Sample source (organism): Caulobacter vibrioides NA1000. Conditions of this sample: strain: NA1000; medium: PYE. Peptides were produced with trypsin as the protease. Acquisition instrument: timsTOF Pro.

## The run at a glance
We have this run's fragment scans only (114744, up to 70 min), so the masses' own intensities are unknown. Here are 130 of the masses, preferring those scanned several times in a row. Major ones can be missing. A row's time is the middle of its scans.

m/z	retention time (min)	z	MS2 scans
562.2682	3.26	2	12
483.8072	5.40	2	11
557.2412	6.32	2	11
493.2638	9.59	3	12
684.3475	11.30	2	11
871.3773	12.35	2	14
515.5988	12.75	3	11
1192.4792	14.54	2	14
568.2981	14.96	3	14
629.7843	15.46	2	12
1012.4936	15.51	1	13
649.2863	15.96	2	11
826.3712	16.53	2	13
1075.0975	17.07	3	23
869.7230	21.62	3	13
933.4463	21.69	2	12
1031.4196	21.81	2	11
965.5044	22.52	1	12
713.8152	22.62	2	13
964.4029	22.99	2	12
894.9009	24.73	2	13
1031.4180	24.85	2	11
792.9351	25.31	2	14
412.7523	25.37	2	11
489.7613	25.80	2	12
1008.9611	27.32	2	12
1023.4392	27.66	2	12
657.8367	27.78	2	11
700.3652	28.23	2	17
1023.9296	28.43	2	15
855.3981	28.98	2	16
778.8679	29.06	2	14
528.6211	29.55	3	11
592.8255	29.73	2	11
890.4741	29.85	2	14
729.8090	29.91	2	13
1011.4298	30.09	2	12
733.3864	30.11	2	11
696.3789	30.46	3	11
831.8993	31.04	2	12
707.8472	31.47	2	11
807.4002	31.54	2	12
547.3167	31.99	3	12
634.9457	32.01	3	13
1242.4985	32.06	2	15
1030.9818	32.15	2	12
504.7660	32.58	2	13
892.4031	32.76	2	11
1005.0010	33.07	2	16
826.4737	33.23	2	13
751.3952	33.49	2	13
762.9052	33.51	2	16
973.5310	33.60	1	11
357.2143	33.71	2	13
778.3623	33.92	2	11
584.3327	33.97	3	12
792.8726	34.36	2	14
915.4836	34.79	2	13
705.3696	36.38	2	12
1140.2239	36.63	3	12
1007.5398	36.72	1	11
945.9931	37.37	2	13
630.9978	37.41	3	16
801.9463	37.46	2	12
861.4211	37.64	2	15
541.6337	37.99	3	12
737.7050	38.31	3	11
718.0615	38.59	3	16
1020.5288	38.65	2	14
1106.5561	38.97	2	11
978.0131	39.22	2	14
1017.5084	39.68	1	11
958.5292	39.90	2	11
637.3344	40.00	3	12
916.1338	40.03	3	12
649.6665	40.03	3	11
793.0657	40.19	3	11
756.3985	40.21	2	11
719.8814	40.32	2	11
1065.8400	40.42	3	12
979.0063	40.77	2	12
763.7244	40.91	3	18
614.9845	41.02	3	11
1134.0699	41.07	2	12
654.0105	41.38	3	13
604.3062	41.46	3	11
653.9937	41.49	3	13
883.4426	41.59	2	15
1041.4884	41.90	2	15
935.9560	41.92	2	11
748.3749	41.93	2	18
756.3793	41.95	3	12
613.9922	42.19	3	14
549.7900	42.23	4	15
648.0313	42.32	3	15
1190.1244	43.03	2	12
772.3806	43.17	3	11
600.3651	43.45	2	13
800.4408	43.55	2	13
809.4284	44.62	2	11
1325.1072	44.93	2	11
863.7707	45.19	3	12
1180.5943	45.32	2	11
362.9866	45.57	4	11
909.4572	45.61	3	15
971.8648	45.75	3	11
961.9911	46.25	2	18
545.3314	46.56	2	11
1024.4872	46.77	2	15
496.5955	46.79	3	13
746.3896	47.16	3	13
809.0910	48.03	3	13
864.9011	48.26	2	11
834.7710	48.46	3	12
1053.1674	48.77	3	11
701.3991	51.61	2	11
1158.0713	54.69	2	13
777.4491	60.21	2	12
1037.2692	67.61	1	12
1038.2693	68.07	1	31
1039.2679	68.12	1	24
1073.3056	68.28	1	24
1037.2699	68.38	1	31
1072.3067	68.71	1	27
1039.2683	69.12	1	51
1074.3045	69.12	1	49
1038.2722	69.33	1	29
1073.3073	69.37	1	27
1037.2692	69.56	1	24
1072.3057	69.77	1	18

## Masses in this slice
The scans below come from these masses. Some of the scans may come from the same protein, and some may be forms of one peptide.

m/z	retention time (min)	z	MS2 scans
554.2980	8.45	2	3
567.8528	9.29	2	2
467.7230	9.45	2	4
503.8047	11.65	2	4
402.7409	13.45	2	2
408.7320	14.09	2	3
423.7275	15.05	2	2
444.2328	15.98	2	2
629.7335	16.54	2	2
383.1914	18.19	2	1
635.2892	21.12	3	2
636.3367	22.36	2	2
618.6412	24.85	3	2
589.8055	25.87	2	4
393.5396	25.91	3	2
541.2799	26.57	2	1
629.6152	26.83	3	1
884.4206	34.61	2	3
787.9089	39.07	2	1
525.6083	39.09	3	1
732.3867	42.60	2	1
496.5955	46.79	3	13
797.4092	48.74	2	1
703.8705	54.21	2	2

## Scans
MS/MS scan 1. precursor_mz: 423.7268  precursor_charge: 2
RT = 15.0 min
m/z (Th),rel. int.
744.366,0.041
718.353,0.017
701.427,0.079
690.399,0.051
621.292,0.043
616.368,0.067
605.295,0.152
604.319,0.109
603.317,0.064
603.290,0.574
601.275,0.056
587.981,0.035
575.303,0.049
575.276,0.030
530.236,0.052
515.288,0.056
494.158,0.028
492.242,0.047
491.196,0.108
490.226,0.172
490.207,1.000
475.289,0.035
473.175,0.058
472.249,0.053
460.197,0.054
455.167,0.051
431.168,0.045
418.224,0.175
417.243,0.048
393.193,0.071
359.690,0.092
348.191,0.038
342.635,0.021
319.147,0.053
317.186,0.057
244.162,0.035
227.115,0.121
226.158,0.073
Assigned peaks: 244.162 is y2+, 603.317 is y5+, 490.207 is b4+, 603.290 is b5+, 227.115 is b2-NH3+, 473.175 is b4-NH3+
Sequences that fit: {"SRMDLPK": "85%", "other": "15%"}

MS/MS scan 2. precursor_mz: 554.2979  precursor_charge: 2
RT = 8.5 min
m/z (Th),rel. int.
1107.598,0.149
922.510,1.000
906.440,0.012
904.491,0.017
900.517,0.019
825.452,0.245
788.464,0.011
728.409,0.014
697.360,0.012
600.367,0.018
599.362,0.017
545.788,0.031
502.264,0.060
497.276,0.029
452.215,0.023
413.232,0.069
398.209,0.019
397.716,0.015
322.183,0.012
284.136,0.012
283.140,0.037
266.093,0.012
Assigned peaks: 599.362 is y5+, 728.409 is y6+, 825.452 is y7+, 413.232 is y7++, 922.510 is y8+, 497.276 is y9++, 283.140 is b3+, 904.491 is y8-H2O+, 545.788 is p-NH3++, 452.215 is int(PPEQ)
Sequences that fit: {"NAPPEQARPK": "99%"}

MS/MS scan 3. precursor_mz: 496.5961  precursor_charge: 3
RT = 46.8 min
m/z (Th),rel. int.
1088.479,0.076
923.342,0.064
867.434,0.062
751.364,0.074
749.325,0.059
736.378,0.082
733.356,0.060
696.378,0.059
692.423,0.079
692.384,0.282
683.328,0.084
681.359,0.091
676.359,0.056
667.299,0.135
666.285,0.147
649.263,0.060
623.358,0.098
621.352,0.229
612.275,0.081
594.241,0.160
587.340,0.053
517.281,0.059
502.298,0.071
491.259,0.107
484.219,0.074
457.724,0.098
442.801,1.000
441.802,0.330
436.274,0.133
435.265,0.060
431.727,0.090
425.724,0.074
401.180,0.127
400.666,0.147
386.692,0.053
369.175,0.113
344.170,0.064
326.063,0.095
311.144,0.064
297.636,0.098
Assigned peaks: 621.352 is y4+, 692.384 is y5+, 612.275 is b5+, 867.434 is b8+, 297.636 is b5-H2O++, 666.285 is b6-NH3+
Sequences that fit: {"QDRPDAIAWFLR": "90%"}

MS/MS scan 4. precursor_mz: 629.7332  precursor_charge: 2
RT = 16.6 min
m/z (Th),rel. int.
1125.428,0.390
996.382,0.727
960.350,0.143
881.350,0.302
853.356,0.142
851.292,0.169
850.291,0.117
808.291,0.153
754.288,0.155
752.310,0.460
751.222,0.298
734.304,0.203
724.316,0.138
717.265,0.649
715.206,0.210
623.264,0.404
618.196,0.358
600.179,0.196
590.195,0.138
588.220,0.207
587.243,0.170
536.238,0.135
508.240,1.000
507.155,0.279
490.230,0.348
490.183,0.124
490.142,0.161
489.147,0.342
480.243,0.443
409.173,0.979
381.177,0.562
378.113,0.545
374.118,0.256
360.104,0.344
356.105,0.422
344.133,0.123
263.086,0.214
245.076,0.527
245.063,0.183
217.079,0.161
Assigned peaks: 263.086 is y2+, 378.113 is y3+, 507.155 is y4+, 751.222 is y6+, 850.291 is y7+, 409.173 is b4+, 508.240 is b5+, 623.264 is b6+, 752.310 is b7+, 881.350 is b8+, 996.382 is b9+, 1125.428 is b10+, 245.076 is y2-H2O+, 360.104 is y3-H2O+, 489.147 is y4-H2O+, 618.196 is y5-H2O+, 490.230 is b5-H2O+, 734.304 is b7-H2O+, 381.177 is a4+, 480.243 is a5+, 724.316 is a7+, 853.356 is a8+, 356.105 is int(DEE-H2O), 374.118 is int(DEE)
Sequences that fit: {"STGYVDEEDED": "99%"}

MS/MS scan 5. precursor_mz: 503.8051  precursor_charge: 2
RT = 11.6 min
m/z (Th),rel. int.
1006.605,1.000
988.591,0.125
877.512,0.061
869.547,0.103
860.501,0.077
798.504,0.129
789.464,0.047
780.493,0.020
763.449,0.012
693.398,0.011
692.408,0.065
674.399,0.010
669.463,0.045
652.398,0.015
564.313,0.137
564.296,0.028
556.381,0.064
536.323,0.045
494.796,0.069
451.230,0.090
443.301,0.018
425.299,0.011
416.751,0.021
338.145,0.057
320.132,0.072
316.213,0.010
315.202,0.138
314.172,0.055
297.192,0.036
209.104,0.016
Assigned peaks: 315.202 is y3+, 443.301 is y4+, 556.381 is y5+, 669.463 is y6+, 798.504 is y7+, 869.547 is y8+, 209.104 is b2+, 338.145 is b3+, 451.230 is b4+, 564.313 is b5+, 692.408 is b6+, 789.464 is b7+, 860.501 is b8+, 297.192 is y3-H2O+, 780.493 is y7-H2O+, 320.132 is b3-H2O+, 674.399 is b6-H2O+, 536.323 is a5+, 494.796 is p-H2O++, 1006.605 is p+, 314.172 is int(AEL)
Sequences that fit: {"HAELLKPAK": "99%"}

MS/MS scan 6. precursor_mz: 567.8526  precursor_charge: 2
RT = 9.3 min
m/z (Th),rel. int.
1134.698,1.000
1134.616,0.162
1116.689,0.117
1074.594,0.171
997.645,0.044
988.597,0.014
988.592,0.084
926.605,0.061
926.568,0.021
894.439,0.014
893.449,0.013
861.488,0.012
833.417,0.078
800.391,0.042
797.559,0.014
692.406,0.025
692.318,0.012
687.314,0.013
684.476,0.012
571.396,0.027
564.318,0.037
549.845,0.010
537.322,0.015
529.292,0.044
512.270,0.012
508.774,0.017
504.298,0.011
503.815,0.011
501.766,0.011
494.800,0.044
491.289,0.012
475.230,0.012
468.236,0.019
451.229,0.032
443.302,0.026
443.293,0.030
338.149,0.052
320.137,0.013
Against scan 5, the neutral mass is about 128.10 Da heavier. The peaks in common include scan 5's b3+, b4+, b5+ and b6+. Moved by the same mass: that scan's b8+ to 988.592 (b9+ here), y3+ to 443.293 (y4+ here), y4+ to 571.396 (y5+ here), y5+ to 684.476 (y6+ here), y6+ to 797.559 (y7+ here).
Assigned peaks: 443.293 is y4+, 571.396 is y5+, 684.476 is y6+, 797.559 is y7+, 926.605 is y8+, 997.645 is y9+, 338.149 is b3+, 451.229 is b4+, 564.318 is b5+, 692.406 is b6+, 988.592 is b9+, 494.800 is b9++, 320.137 is b3-H2O+, 1134.698 is p+
Sequences that fit: {"HAELLKPAKK": "99%"}

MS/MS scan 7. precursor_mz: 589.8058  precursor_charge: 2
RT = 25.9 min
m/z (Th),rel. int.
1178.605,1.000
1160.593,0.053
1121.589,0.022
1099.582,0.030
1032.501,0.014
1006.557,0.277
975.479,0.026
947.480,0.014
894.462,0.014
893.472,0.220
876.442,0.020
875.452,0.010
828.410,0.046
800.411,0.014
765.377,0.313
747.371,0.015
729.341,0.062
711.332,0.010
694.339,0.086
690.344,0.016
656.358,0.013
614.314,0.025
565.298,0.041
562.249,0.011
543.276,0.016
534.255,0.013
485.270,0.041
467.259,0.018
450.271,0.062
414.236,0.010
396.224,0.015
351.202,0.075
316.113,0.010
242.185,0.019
Assigned peaks: 351.202 is y3+, 450.271 is y4+, 565.298 is y5+, 694.339 is y6+, 765.377 is y7+, 893.472 is y8+, 1006.557 is y9+, 1121.589 is y10+, 414.236 is b4+, 485.270 is b5+, 614.314 is b6+, 729.341 is b7+, 828.410 is b8+, 975.479 is b9+, 1032.501 is b10+, 747.371 is y7-H2O+, 876.442 is y8-NH3+, 396.224 is b4-H2O+, 467.259 is b5-H2O+, 711.332 is b7-H2O+, 800.411 is a8+, 947.480 is a9+, 1178.605 is p+, 242.185 is int(LK), 316.113 is int(AED)
Sequences that fit: {"GDLKAEDVFGK": "99%"}

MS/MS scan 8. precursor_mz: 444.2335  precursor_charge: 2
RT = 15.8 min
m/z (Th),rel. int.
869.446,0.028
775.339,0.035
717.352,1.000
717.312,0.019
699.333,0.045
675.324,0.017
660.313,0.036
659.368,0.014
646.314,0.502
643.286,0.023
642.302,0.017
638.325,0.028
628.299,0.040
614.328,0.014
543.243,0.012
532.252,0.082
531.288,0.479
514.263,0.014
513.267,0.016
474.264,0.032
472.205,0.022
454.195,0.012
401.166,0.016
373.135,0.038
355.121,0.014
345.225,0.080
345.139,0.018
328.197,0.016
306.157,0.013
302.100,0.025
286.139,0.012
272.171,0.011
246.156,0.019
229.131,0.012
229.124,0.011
Assigned peaks: 246.156 is y2+, 345.225 is y3+, 474.264 is y4+, 531.288 is y5+, 646.314 is y6+, 717.352 is y7+, 543.243 is b6+, 642.302 is b7+, 229.131 is y2-NH3+, 328.197 is y3-NH3+, 229.124 is y4-NH3++, 514.263 is y5-NH3+, 628.299 is y6-H2O+, 699.333 is y7-H2O+, 286.139 is int(GEV), 302.100 is int(DGE), 373.135 is int(ADGE), 401.166 is int(DGEV)
Sequences that fit: {"GIADGEVAR": "99%"}

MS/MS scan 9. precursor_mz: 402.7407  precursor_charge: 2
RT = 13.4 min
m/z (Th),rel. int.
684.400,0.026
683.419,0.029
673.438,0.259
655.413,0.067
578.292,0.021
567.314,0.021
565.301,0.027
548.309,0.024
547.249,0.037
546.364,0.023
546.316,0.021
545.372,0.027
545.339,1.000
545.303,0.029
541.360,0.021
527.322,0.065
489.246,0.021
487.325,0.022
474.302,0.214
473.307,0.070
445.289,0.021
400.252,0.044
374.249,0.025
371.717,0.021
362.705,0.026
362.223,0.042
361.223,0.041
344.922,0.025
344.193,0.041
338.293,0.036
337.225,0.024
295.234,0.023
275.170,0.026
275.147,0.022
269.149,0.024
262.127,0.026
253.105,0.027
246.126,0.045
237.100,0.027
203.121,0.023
Assigned peaks: 361.223 is y3+, 474.302 is y4+, 545.339 is y5+, 673.438 is y6+, 337.225 is y6++, 344.193 is y3-NH3+, 527.322 is y5-H2O+, 655.413 is y6-H2O+
Sequences that fit: {"MKALVSR": "99%"}

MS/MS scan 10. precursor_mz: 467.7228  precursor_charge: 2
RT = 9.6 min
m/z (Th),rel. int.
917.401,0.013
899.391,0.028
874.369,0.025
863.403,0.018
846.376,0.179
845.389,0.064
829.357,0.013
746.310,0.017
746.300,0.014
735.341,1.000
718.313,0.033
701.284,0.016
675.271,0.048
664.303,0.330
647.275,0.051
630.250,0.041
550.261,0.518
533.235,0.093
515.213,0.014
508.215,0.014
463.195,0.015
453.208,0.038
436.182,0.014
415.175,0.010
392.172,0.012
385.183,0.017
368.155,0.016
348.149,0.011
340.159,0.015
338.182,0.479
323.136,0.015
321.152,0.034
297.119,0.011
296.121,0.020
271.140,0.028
Assigned peaks: 338.182 is y2+, 453.208 is y3+, 550.261 is y4+, 664.303 is y5+, 735.341 is y6+, 863.403 is y7+, 271.140 is b3+, 385.183 is b4+, 321.152 is y2-NH3+, 436.182 is y3-NH3+, 533.235 is y4-NH3+, 647.275 is y5-NH3+, 718.313 is y6-NH3+, 845.389 is y7-H2O+, 846.376 is y7-NH3+, 368.155 is b4-NH3+
Sequences that fit: {"AQANPDYR": "99%"}

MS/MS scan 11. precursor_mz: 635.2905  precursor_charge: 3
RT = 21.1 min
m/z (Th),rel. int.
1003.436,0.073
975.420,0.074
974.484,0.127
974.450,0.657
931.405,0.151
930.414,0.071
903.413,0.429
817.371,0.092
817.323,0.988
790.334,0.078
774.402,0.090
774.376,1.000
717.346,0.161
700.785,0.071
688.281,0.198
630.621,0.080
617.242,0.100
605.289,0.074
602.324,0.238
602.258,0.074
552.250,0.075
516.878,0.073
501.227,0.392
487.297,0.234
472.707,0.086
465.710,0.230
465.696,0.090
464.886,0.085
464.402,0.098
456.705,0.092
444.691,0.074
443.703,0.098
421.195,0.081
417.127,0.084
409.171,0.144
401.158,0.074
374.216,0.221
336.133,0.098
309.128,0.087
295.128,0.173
Assigned peaks: 374.216 is y4+, 487.297 is y5+, 602.324 is y6+, 717.346 is y7+, 774.376 is y8+, 903.413 is y9+, 974.450 is y10+, 617.242 is b5+, 309.128 is b5++, 688.281 is b6+, 817.323 is b7+, 409.171 is b7++, 930.414 is b8+, 465.710 is b8++, 501.227 is b9++, 443.703 is y9-NH3++, 336.133 is b6-NH3++, 456.705 is b8-H2O++, 700.785 is b13-NH3++, 417.127 is int(EGDD)
Sequences that fit: {"C(cam)RGDQAEIAEGDDIAAGR": "99%"}

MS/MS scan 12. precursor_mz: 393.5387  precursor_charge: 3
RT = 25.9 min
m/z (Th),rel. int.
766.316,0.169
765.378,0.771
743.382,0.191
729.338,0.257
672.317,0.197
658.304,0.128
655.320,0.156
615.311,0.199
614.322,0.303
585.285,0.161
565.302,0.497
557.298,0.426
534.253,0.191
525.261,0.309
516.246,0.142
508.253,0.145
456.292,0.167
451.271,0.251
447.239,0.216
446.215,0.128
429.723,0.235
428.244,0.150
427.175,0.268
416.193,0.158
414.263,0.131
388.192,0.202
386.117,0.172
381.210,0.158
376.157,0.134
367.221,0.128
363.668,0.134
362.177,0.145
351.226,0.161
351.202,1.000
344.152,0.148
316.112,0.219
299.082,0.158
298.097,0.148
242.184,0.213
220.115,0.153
The same neutral mass as scan 7, in a different charge state and at about the same time. Shared peaks include scan 7's b6+, b7+, y3+, y5+ and y7+.
Assigned peaks: 351.202 is y3+, 565.302 is y5+, 765.378 is y7+, 447.239 is y8++, 614.322 is b6+, 729.338 is b7+, 316.112 is int(AED)
Sequences that fit: {"GDLKAEDVFGK": "99%"}

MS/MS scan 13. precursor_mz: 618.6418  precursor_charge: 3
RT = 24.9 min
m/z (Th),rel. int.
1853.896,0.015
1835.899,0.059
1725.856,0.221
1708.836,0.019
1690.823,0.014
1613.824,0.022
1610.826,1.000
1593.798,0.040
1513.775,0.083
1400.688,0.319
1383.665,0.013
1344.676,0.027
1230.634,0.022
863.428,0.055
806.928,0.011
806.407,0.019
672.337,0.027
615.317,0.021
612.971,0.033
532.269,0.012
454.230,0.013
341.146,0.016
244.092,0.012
Assigned peaks: 532.269 is y4+, 615.317 is y10++, 672.337 is y11++, 1400.688 is y12+, 1513.775 is y13+, 1610.826 is y14+, 1725.856 is y15+, 863.428 is y15++, 244.092 is b3+, 341.146 is b4+, 454.230 is b5+, 1383.665 is y12-NH3+, 1593.798 is y14-NH3+, 1708.836 is y15-NH3+, 612.971 is p-NH3+++
Sequences that fit: {"GADPIGNGQLNREELDR": "90%"}

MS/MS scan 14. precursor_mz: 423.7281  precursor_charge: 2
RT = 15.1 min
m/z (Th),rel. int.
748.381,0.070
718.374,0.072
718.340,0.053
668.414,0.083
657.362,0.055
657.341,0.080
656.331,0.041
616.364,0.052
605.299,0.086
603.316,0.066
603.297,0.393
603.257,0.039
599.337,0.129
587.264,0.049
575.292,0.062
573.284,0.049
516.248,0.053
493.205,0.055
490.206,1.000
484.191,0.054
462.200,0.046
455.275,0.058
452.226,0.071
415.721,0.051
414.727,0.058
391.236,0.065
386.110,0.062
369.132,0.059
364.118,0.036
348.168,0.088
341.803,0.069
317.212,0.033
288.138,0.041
Same precursor as scan 1 and at about the same time. The peaks in common include scan 1's b4+, b5+ and y5+.
Assigned peaks: 603.316 is y5+, 490.206 is b4+, 603.297 is b5+, 414.727 is p-H2O++
Sequences that fit: {"SRMDLPK": "85%", "other": "15%"}

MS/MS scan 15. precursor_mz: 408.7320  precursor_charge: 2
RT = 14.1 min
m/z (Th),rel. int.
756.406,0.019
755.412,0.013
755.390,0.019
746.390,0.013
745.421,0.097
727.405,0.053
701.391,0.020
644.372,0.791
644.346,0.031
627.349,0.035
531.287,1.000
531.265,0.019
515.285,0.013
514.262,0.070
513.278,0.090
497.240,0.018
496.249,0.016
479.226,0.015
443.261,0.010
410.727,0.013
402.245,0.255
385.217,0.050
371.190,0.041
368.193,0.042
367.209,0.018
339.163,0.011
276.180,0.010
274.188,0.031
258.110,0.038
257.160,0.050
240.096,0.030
Assigned peaks: 274.188 is y2+, 402.245 is y3+, 531.287 is y4+, 644.372 is y5+, 745.421 is y6+, 257.160 is y2-NH3+, 385.217 is y3-NH3+, 513.278 is y4-H2O+, 514.262 is y4-NH3+, 627.349 is y5-NH3+, 727.405 is y6-H2O+, 240.096 is int(EQ-H2O), 258.110 is int(EQ), 371.190 is int(IEQ)
Sequences that fit: {"ATIEQVR": "99%"}

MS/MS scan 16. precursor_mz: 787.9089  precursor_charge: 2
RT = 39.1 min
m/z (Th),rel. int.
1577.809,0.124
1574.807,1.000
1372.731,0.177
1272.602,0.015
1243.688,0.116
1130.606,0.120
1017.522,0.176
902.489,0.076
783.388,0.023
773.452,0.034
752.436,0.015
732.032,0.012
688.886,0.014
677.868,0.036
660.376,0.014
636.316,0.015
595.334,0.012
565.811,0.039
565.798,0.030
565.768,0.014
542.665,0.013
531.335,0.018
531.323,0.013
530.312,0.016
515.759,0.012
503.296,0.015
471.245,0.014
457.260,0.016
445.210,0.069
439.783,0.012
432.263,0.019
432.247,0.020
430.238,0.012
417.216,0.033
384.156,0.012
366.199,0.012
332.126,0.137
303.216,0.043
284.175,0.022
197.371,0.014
Assigned peaks: 303.216 is y2+, 432.263 is y3+, 531.323 is y4+, 660.376 is y5+, 773.452 is y6+, 902.489 is y7+, 1017.522 is y8+, 1130.606 is y9+, 565.811 is y9++, 1243.688 is y10+, 1372.731 is y11+, 332.126 is b3+, 445.210 is b4+, 1272.602 is b11+, 677.868 is y11-H2O++, 417.216 is a4+, 1574.807 is p+, 471.245 is int(EIID)
Sequences that fit: {"AMEIIDELEVEKR": "99%"}

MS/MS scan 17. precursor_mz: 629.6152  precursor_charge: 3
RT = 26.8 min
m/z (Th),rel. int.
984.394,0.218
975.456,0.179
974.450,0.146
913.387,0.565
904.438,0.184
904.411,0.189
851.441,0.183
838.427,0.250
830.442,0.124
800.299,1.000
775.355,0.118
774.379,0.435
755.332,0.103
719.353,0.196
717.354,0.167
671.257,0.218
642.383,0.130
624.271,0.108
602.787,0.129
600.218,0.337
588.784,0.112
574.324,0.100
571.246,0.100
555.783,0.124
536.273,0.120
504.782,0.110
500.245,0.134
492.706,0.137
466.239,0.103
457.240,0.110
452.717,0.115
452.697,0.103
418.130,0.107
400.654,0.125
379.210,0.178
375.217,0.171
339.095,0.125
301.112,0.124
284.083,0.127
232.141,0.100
Assigned peaks: 232.141 is y2+, 717.354 is y7+, 774.379 is y8+, 974.450 is y10+, 600.218 is b5+, 671.257 is b6+, 800.299 is b7+, 400.654 is b7++, 913.387 is b8+, 301.112 is int(GDQ), 975.456 is y10+ iso1
Sequences that fit: {"C(pyrocam)RGDQAEIAEGDDIAAGR": "35%", "other": "65%"}

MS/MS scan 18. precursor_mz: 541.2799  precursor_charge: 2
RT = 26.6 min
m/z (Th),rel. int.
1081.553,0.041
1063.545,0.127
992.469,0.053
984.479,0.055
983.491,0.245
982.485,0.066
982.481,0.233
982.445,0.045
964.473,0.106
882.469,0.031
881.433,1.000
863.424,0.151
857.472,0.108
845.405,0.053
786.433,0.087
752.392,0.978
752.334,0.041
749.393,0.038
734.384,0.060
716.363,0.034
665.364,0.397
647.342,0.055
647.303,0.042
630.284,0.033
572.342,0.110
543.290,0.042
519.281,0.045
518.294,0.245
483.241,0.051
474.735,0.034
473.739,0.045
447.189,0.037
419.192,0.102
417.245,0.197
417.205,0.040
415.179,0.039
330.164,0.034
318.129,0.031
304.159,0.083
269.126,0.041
Assigned peaks: 304.159 is y2+, 417.245 is y3+, 518.294 is y4+, 665.364 is y5+, 752.392 is y6+, 881.433 is y7+, 982.485 is y8+, 330.164 is b3+, 417.205 is b4+, 647.342 is y5-H2O+, 734.384 is y6-H2O+, 863.424 is y7-H2O+, 964.473 is y8-H2O+, 483.241 is y8-NH3++, 647.303 is b6-H2O+, 1081.553 is p+, 318.129 is int(TES)
Sequences that fit: {"VTESFTIER": "99%"}

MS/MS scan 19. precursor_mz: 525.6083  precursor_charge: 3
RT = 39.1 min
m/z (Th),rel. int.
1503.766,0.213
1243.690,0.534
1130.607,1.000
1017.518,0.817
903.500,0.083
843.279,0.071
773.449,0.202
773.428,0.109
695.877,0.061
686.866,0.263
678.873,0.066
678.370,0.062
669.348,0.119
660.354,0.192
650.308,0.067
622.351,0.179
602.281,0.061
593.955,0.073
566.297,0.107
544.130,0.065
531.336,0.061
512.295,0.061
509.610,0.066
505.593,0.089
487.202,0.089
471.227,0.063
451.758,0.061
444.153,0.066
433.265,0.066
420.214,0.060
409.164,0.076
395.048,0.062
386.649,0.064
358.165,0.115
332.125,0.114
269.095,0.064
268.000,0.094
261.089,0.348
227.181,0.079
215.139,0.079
Same neutral mass as scan 16, in a different charge state and at about the same time. The peaks in common include that scan's b3+, y6+, y8+, y9+ and y10+.
Assigned peaks: 773.449 is y6+, 451.758 is y7++, 1017.518 is y8+, 1130.607 is y9+, 1243.690 is y10+, 622.351 is y10++, 686.866 is y11++, 1503.766 is y12+, 332.125 is b3+, 261.089 is int(ME), 487.202 is int(DELE)
Sequences that fit: {"AMEIIDELEVEKR": "99%"}

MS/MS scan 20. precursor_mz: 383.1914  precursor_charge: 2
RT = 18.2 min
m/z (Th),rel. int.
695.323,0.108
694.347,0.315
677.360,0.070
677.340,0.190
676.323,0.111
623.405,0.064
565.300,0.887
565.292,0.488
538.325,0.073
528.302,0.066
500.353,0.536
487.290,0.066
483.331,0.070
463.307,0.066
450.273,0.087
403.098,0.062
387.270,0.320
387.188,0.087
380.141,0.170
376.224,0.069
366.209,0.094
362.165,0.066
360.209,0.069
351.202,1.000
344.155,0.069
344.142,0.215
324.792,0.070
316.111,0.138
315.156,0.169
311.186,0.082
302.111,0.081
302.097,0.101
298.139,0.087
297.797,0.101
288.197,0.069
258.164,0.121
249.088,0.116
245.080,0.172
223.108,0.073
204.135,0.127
Against scan 12, the neutral mass is about 413.23 Da lighter. The peaks in common include scan 12's y3+ and y5+. Moved by the same mass: scan 12's b7+ to 316.111 (b3+ here).
Assigned peaks: 204.135 is y2+, 351.202 is y3+, 450.273 is y4+, 565.300 is y5+, 694.347 is y6+, 316.111 is b3+, 676.323 is y6-H2O+
Sequences that fit: {"AEDVFGK": "99%"}

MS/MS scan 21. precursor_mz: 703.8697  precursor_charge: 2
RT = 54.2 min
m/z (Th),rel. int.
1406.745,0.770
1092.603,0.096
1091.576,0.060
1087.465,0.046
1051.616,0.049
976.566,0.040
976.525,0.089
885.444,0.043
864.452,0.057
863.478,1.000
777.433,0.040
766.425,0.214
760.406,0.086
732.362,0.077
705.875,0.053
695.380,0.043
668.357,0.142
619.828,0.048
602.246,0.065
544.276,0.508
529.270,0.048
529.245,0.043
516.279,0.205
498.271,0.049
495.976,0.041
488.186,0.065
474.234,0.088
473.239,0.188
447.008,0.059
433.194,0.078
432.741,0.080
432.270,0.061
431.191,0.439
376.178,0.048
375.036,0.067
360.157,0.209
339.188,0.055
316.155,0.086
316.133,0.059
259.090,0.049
Assigned peaks: 766.425 is y6+, 863.478 is y7+, 976.566 is y8+, 1091.576 is y9+, 619.828 is y10++, 668.357 is y11++, 431.191 is b4+, 544.276 is b5+, 885.444 is b8+, 516.279 is a5+, 1406.745 is p+, 360.157 is int(PFD), 473.239 is int(PFDL)
Sequences that fit: {"APFDLPPFALYR": "90%"}

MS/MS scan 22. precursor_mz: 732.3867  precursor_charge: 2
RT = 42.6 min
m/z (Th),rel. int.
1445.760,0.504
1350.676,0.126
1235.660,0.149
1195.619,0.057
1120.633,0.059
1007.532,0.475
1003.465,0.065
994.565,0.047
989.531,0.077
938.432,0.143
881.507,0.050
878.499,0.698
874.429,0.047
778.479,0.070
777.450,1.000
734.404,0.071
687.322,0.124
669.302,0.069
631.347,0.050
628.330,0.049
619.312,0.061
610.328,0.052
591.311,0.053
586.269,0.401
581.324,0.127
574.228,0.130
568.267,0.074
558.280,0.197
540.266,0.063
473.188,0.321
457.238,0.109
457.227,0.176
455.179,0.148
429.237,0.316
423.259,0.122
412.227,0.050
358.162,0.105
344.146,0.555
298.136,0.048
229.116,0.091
Assigned peaks: 423.259 is y3+, 581.324 is y5+, 777.450 is y7+, 878.499 is y8+, 1007.532 is y9+, 1120.633 is y10+, 1235.660 is y11+, 1350.676 is y12+, 229.116 is b2+, 344.146 is b3+, 457.227 is b4+, 586.269 is b5+, 687.322 is b6+, 989.531 is y9-H2O+, 568.267 is b5-H2O+, 669.302 is b6-H2O+, 429.237 is a4+, 358.162 is int(DLE), 473.188 is int(DDLE), 631.347 is int(PVSAYL)
Sequences that fit: {"IDDLETPVSAYLK": "99%"}

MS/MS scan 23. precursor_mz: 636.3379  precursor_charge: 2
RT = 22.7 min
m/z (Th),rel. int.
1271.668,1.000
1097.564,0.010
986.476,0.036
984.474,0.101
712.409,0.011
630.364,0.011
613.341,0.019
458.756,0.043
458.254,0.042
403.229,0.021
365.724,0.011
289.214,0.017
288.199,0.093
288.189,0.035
Assigned peaks: 288.199 is y2+, 403.229 is y3+, 630.364 is y5+, 458.254 is y8++, 984.474 is b10+, 1097.564 is b11+, 613.341 is y5-NH3+, 712.409 is y6-NH3+, 1271.668 is p+, 458.756 is y8++ iso1
Sequences that fit: {"GIADGEVARDIR": "90%"}

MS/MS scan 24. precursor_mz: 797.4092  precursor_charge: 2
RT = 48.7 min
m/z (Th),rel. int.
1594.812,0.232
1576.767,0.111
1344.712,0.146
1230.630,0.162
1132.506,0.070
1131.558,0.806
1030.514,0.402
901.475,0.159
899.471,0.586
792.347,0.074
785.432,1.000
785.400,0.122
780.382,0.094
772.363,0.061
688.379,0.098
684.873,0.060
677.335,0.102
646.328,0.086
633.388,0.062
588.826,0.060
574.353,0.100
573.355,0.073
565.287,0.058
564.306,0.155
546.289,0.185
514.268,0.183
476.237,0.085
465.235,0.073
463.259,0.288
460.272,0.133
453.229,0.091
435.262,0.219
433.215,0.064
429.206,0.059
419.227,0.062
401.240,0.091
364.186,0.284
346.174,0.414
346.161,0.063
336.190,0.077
Assigned peaks: 460.272 is y3+, 573.355 is y4+, 688.379 is y5+, 785.432 is y6+, 899.471 is y7+, 1030.514 is y8+, 1131.558 is y9+, 1230.630 is y10+, 364.186 is b3+, 463.259 is b4+, 564.306 is b5+, 346.174 is b3-H2O+, 546.289 is b5-H2O+, 677.335 is b6-H2O+, 792.347 is b7-NH3+, 336.190 is a3+, 435.262 is a4+, 401.240 is int(SIVT), 514.268 is int(DLVW)
Sequences that fit: {"YSIVTMNPDLVWR": "99%"}

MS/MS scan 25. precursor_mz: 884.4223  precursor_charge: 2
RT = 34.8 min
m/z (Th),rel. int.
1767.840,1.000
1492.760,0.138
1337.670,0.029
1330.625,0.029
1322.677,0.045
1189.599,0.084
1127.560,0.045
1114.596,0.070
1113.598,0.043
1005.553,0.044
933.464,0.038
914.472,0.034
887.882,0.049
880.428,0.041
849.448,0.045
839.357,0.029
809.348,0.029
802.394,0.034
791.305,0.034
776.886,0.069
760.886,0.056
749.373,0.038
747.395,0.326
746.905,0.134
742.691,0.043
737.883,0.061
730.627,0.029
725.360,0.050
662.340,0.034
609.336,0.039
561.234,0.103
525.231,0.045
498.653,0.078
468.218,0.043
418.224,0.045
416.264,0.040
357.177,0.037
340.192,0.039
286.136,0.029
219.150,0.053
Assigned peaks: none
Sequences that fit: unidentified

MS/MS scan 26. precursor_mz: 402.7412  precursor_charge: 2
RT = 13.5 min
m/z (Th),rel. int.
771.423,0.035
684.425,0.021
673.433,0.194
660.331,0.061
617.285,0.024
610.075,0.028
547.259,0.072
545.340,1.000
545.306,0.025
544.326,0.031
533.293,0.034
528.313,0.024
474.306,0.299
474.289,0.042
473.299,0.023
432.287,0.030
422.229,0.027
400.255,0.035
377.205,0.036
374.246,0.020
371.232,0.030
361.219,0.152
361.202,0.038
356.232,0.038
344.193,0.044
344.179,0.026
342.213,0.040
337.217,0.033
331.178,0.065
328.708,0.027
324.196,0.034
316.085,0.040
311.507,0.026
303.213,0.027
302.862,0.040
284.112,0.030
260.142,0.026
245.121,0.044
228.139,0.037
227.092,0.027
The same precursor as scan 9 and at about the same time. The peaks in common include scan 9's y3+, y4+, y5+, y6+ and y6++.
Assigned peaks: 361.219 is y3+, 474.306 is y4+, 545.340 is y5+, 673.433 is y6+, 337.217 is y6++, 260.142 is b2+, 331.178 is b3+, 245.121 is y2-NH3+, 344.193 is y3-NH3+, 528.313 is y5-NH3+, 328.708 is y6-NH3++
Sequences that fit: {"MKALVSR": "99%"}

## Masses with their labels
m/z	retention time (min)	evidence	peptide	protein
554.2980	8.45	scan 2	NAPPEQARPK	trpE
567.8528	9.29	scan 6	HAELLKPAKK	Conserved hypothetical cytosolic protein (A0A0H3CET9)
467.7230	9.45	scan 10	AQANPDYR	Conserved hypothetical cytosolic protein (A0A0H3CET9)
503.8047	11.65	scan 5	HAELLKPAK	Conserved hypothetical cytosolic protein (A0A0H3CET9)
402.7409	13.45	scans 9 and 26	MKALVSR	Conserved hypothetical cytosolic protein (A0A0H3CET9)
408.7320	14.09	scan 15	ATIEQVR	Conserved hypothetical cytosolic protein (A0A0H3CET9)
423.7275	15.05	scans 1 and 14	SRMDLPK	trpE
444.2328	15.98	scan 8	GIADGEVAR	Conserved hypothetical cytosolic protein (A0A0H3CET9)
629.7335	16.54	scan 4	STGYVDEEDED	Conserved hypothetical cytosolic protein (A0A0H3CET9)
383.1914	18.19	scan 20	AEDVFGK	Conserved hypothetical cytosolic protein (A0A0H3CET9)
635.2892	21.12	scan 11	C(cam)RGDQAEIAEGDDIAAGR	trpE
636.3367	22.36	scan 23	GIADGEVARDIR	Conserved hypothetical cytosolic protein (A0A0H3CET9)
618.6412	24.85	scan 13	GADPIGNGQLNREELDR	Conserved hypothetical cytosolic protein (A0A0H3CET9)
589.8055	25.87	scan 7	GDLKAEDVFGK	Conserved hypothetical cytosolic protein (A0A0H3CET9)
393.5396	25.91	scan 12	GDLKAEDVFGK	Conserved hypothetical cytosolic protein (A0A0H3CET9)
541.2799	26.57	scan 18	VTESFTIER	trpE
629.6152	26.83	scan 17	C(pyrocam)RGDQAEIAEGDDIAAGR (only a guess)	trpE, if the peptide is right
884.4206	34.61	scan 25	unknown	-
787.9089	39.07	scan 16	AMEIIDELEVEKR	trpE
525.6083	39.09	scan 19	AMEIIDELEVEKR	trpE
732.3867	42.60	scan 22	IDDLETPVSAYLK	trpE
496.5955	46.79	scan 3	QDRPDAIAWFLR	Conserved hypothetical cytosolic protein (A0A0H3CET9)
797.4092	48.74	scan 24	YSIVTMNPDLVWR	trpE
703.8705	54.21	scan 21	APFDLPPFALYR	trpE

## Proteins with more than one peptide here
- Scans 1, 2, 11, 14, 16, 18, 19, 21, 22 and 24: 8 peptides of Anthranilate synthase component 1 (trpE, A0A0H3C9J6). These scans cover residues 27-39, 62-92, 111-117, 258-269, 364-373, 379-387 and 429-441 of its 513 residues. Scan 17 may belong here too.
- Scans 3, 4, 5, 6, 7, 8, 9, 10, 12, 13, 15, 20, 23 and 26: 12 peptides of Conserved hypothetical cytosolic protein (CCNA_03401, A0A0H3CET9). These scans cover residues 38-91, 102-113, 132-138 and 216-237 of its 237 residues.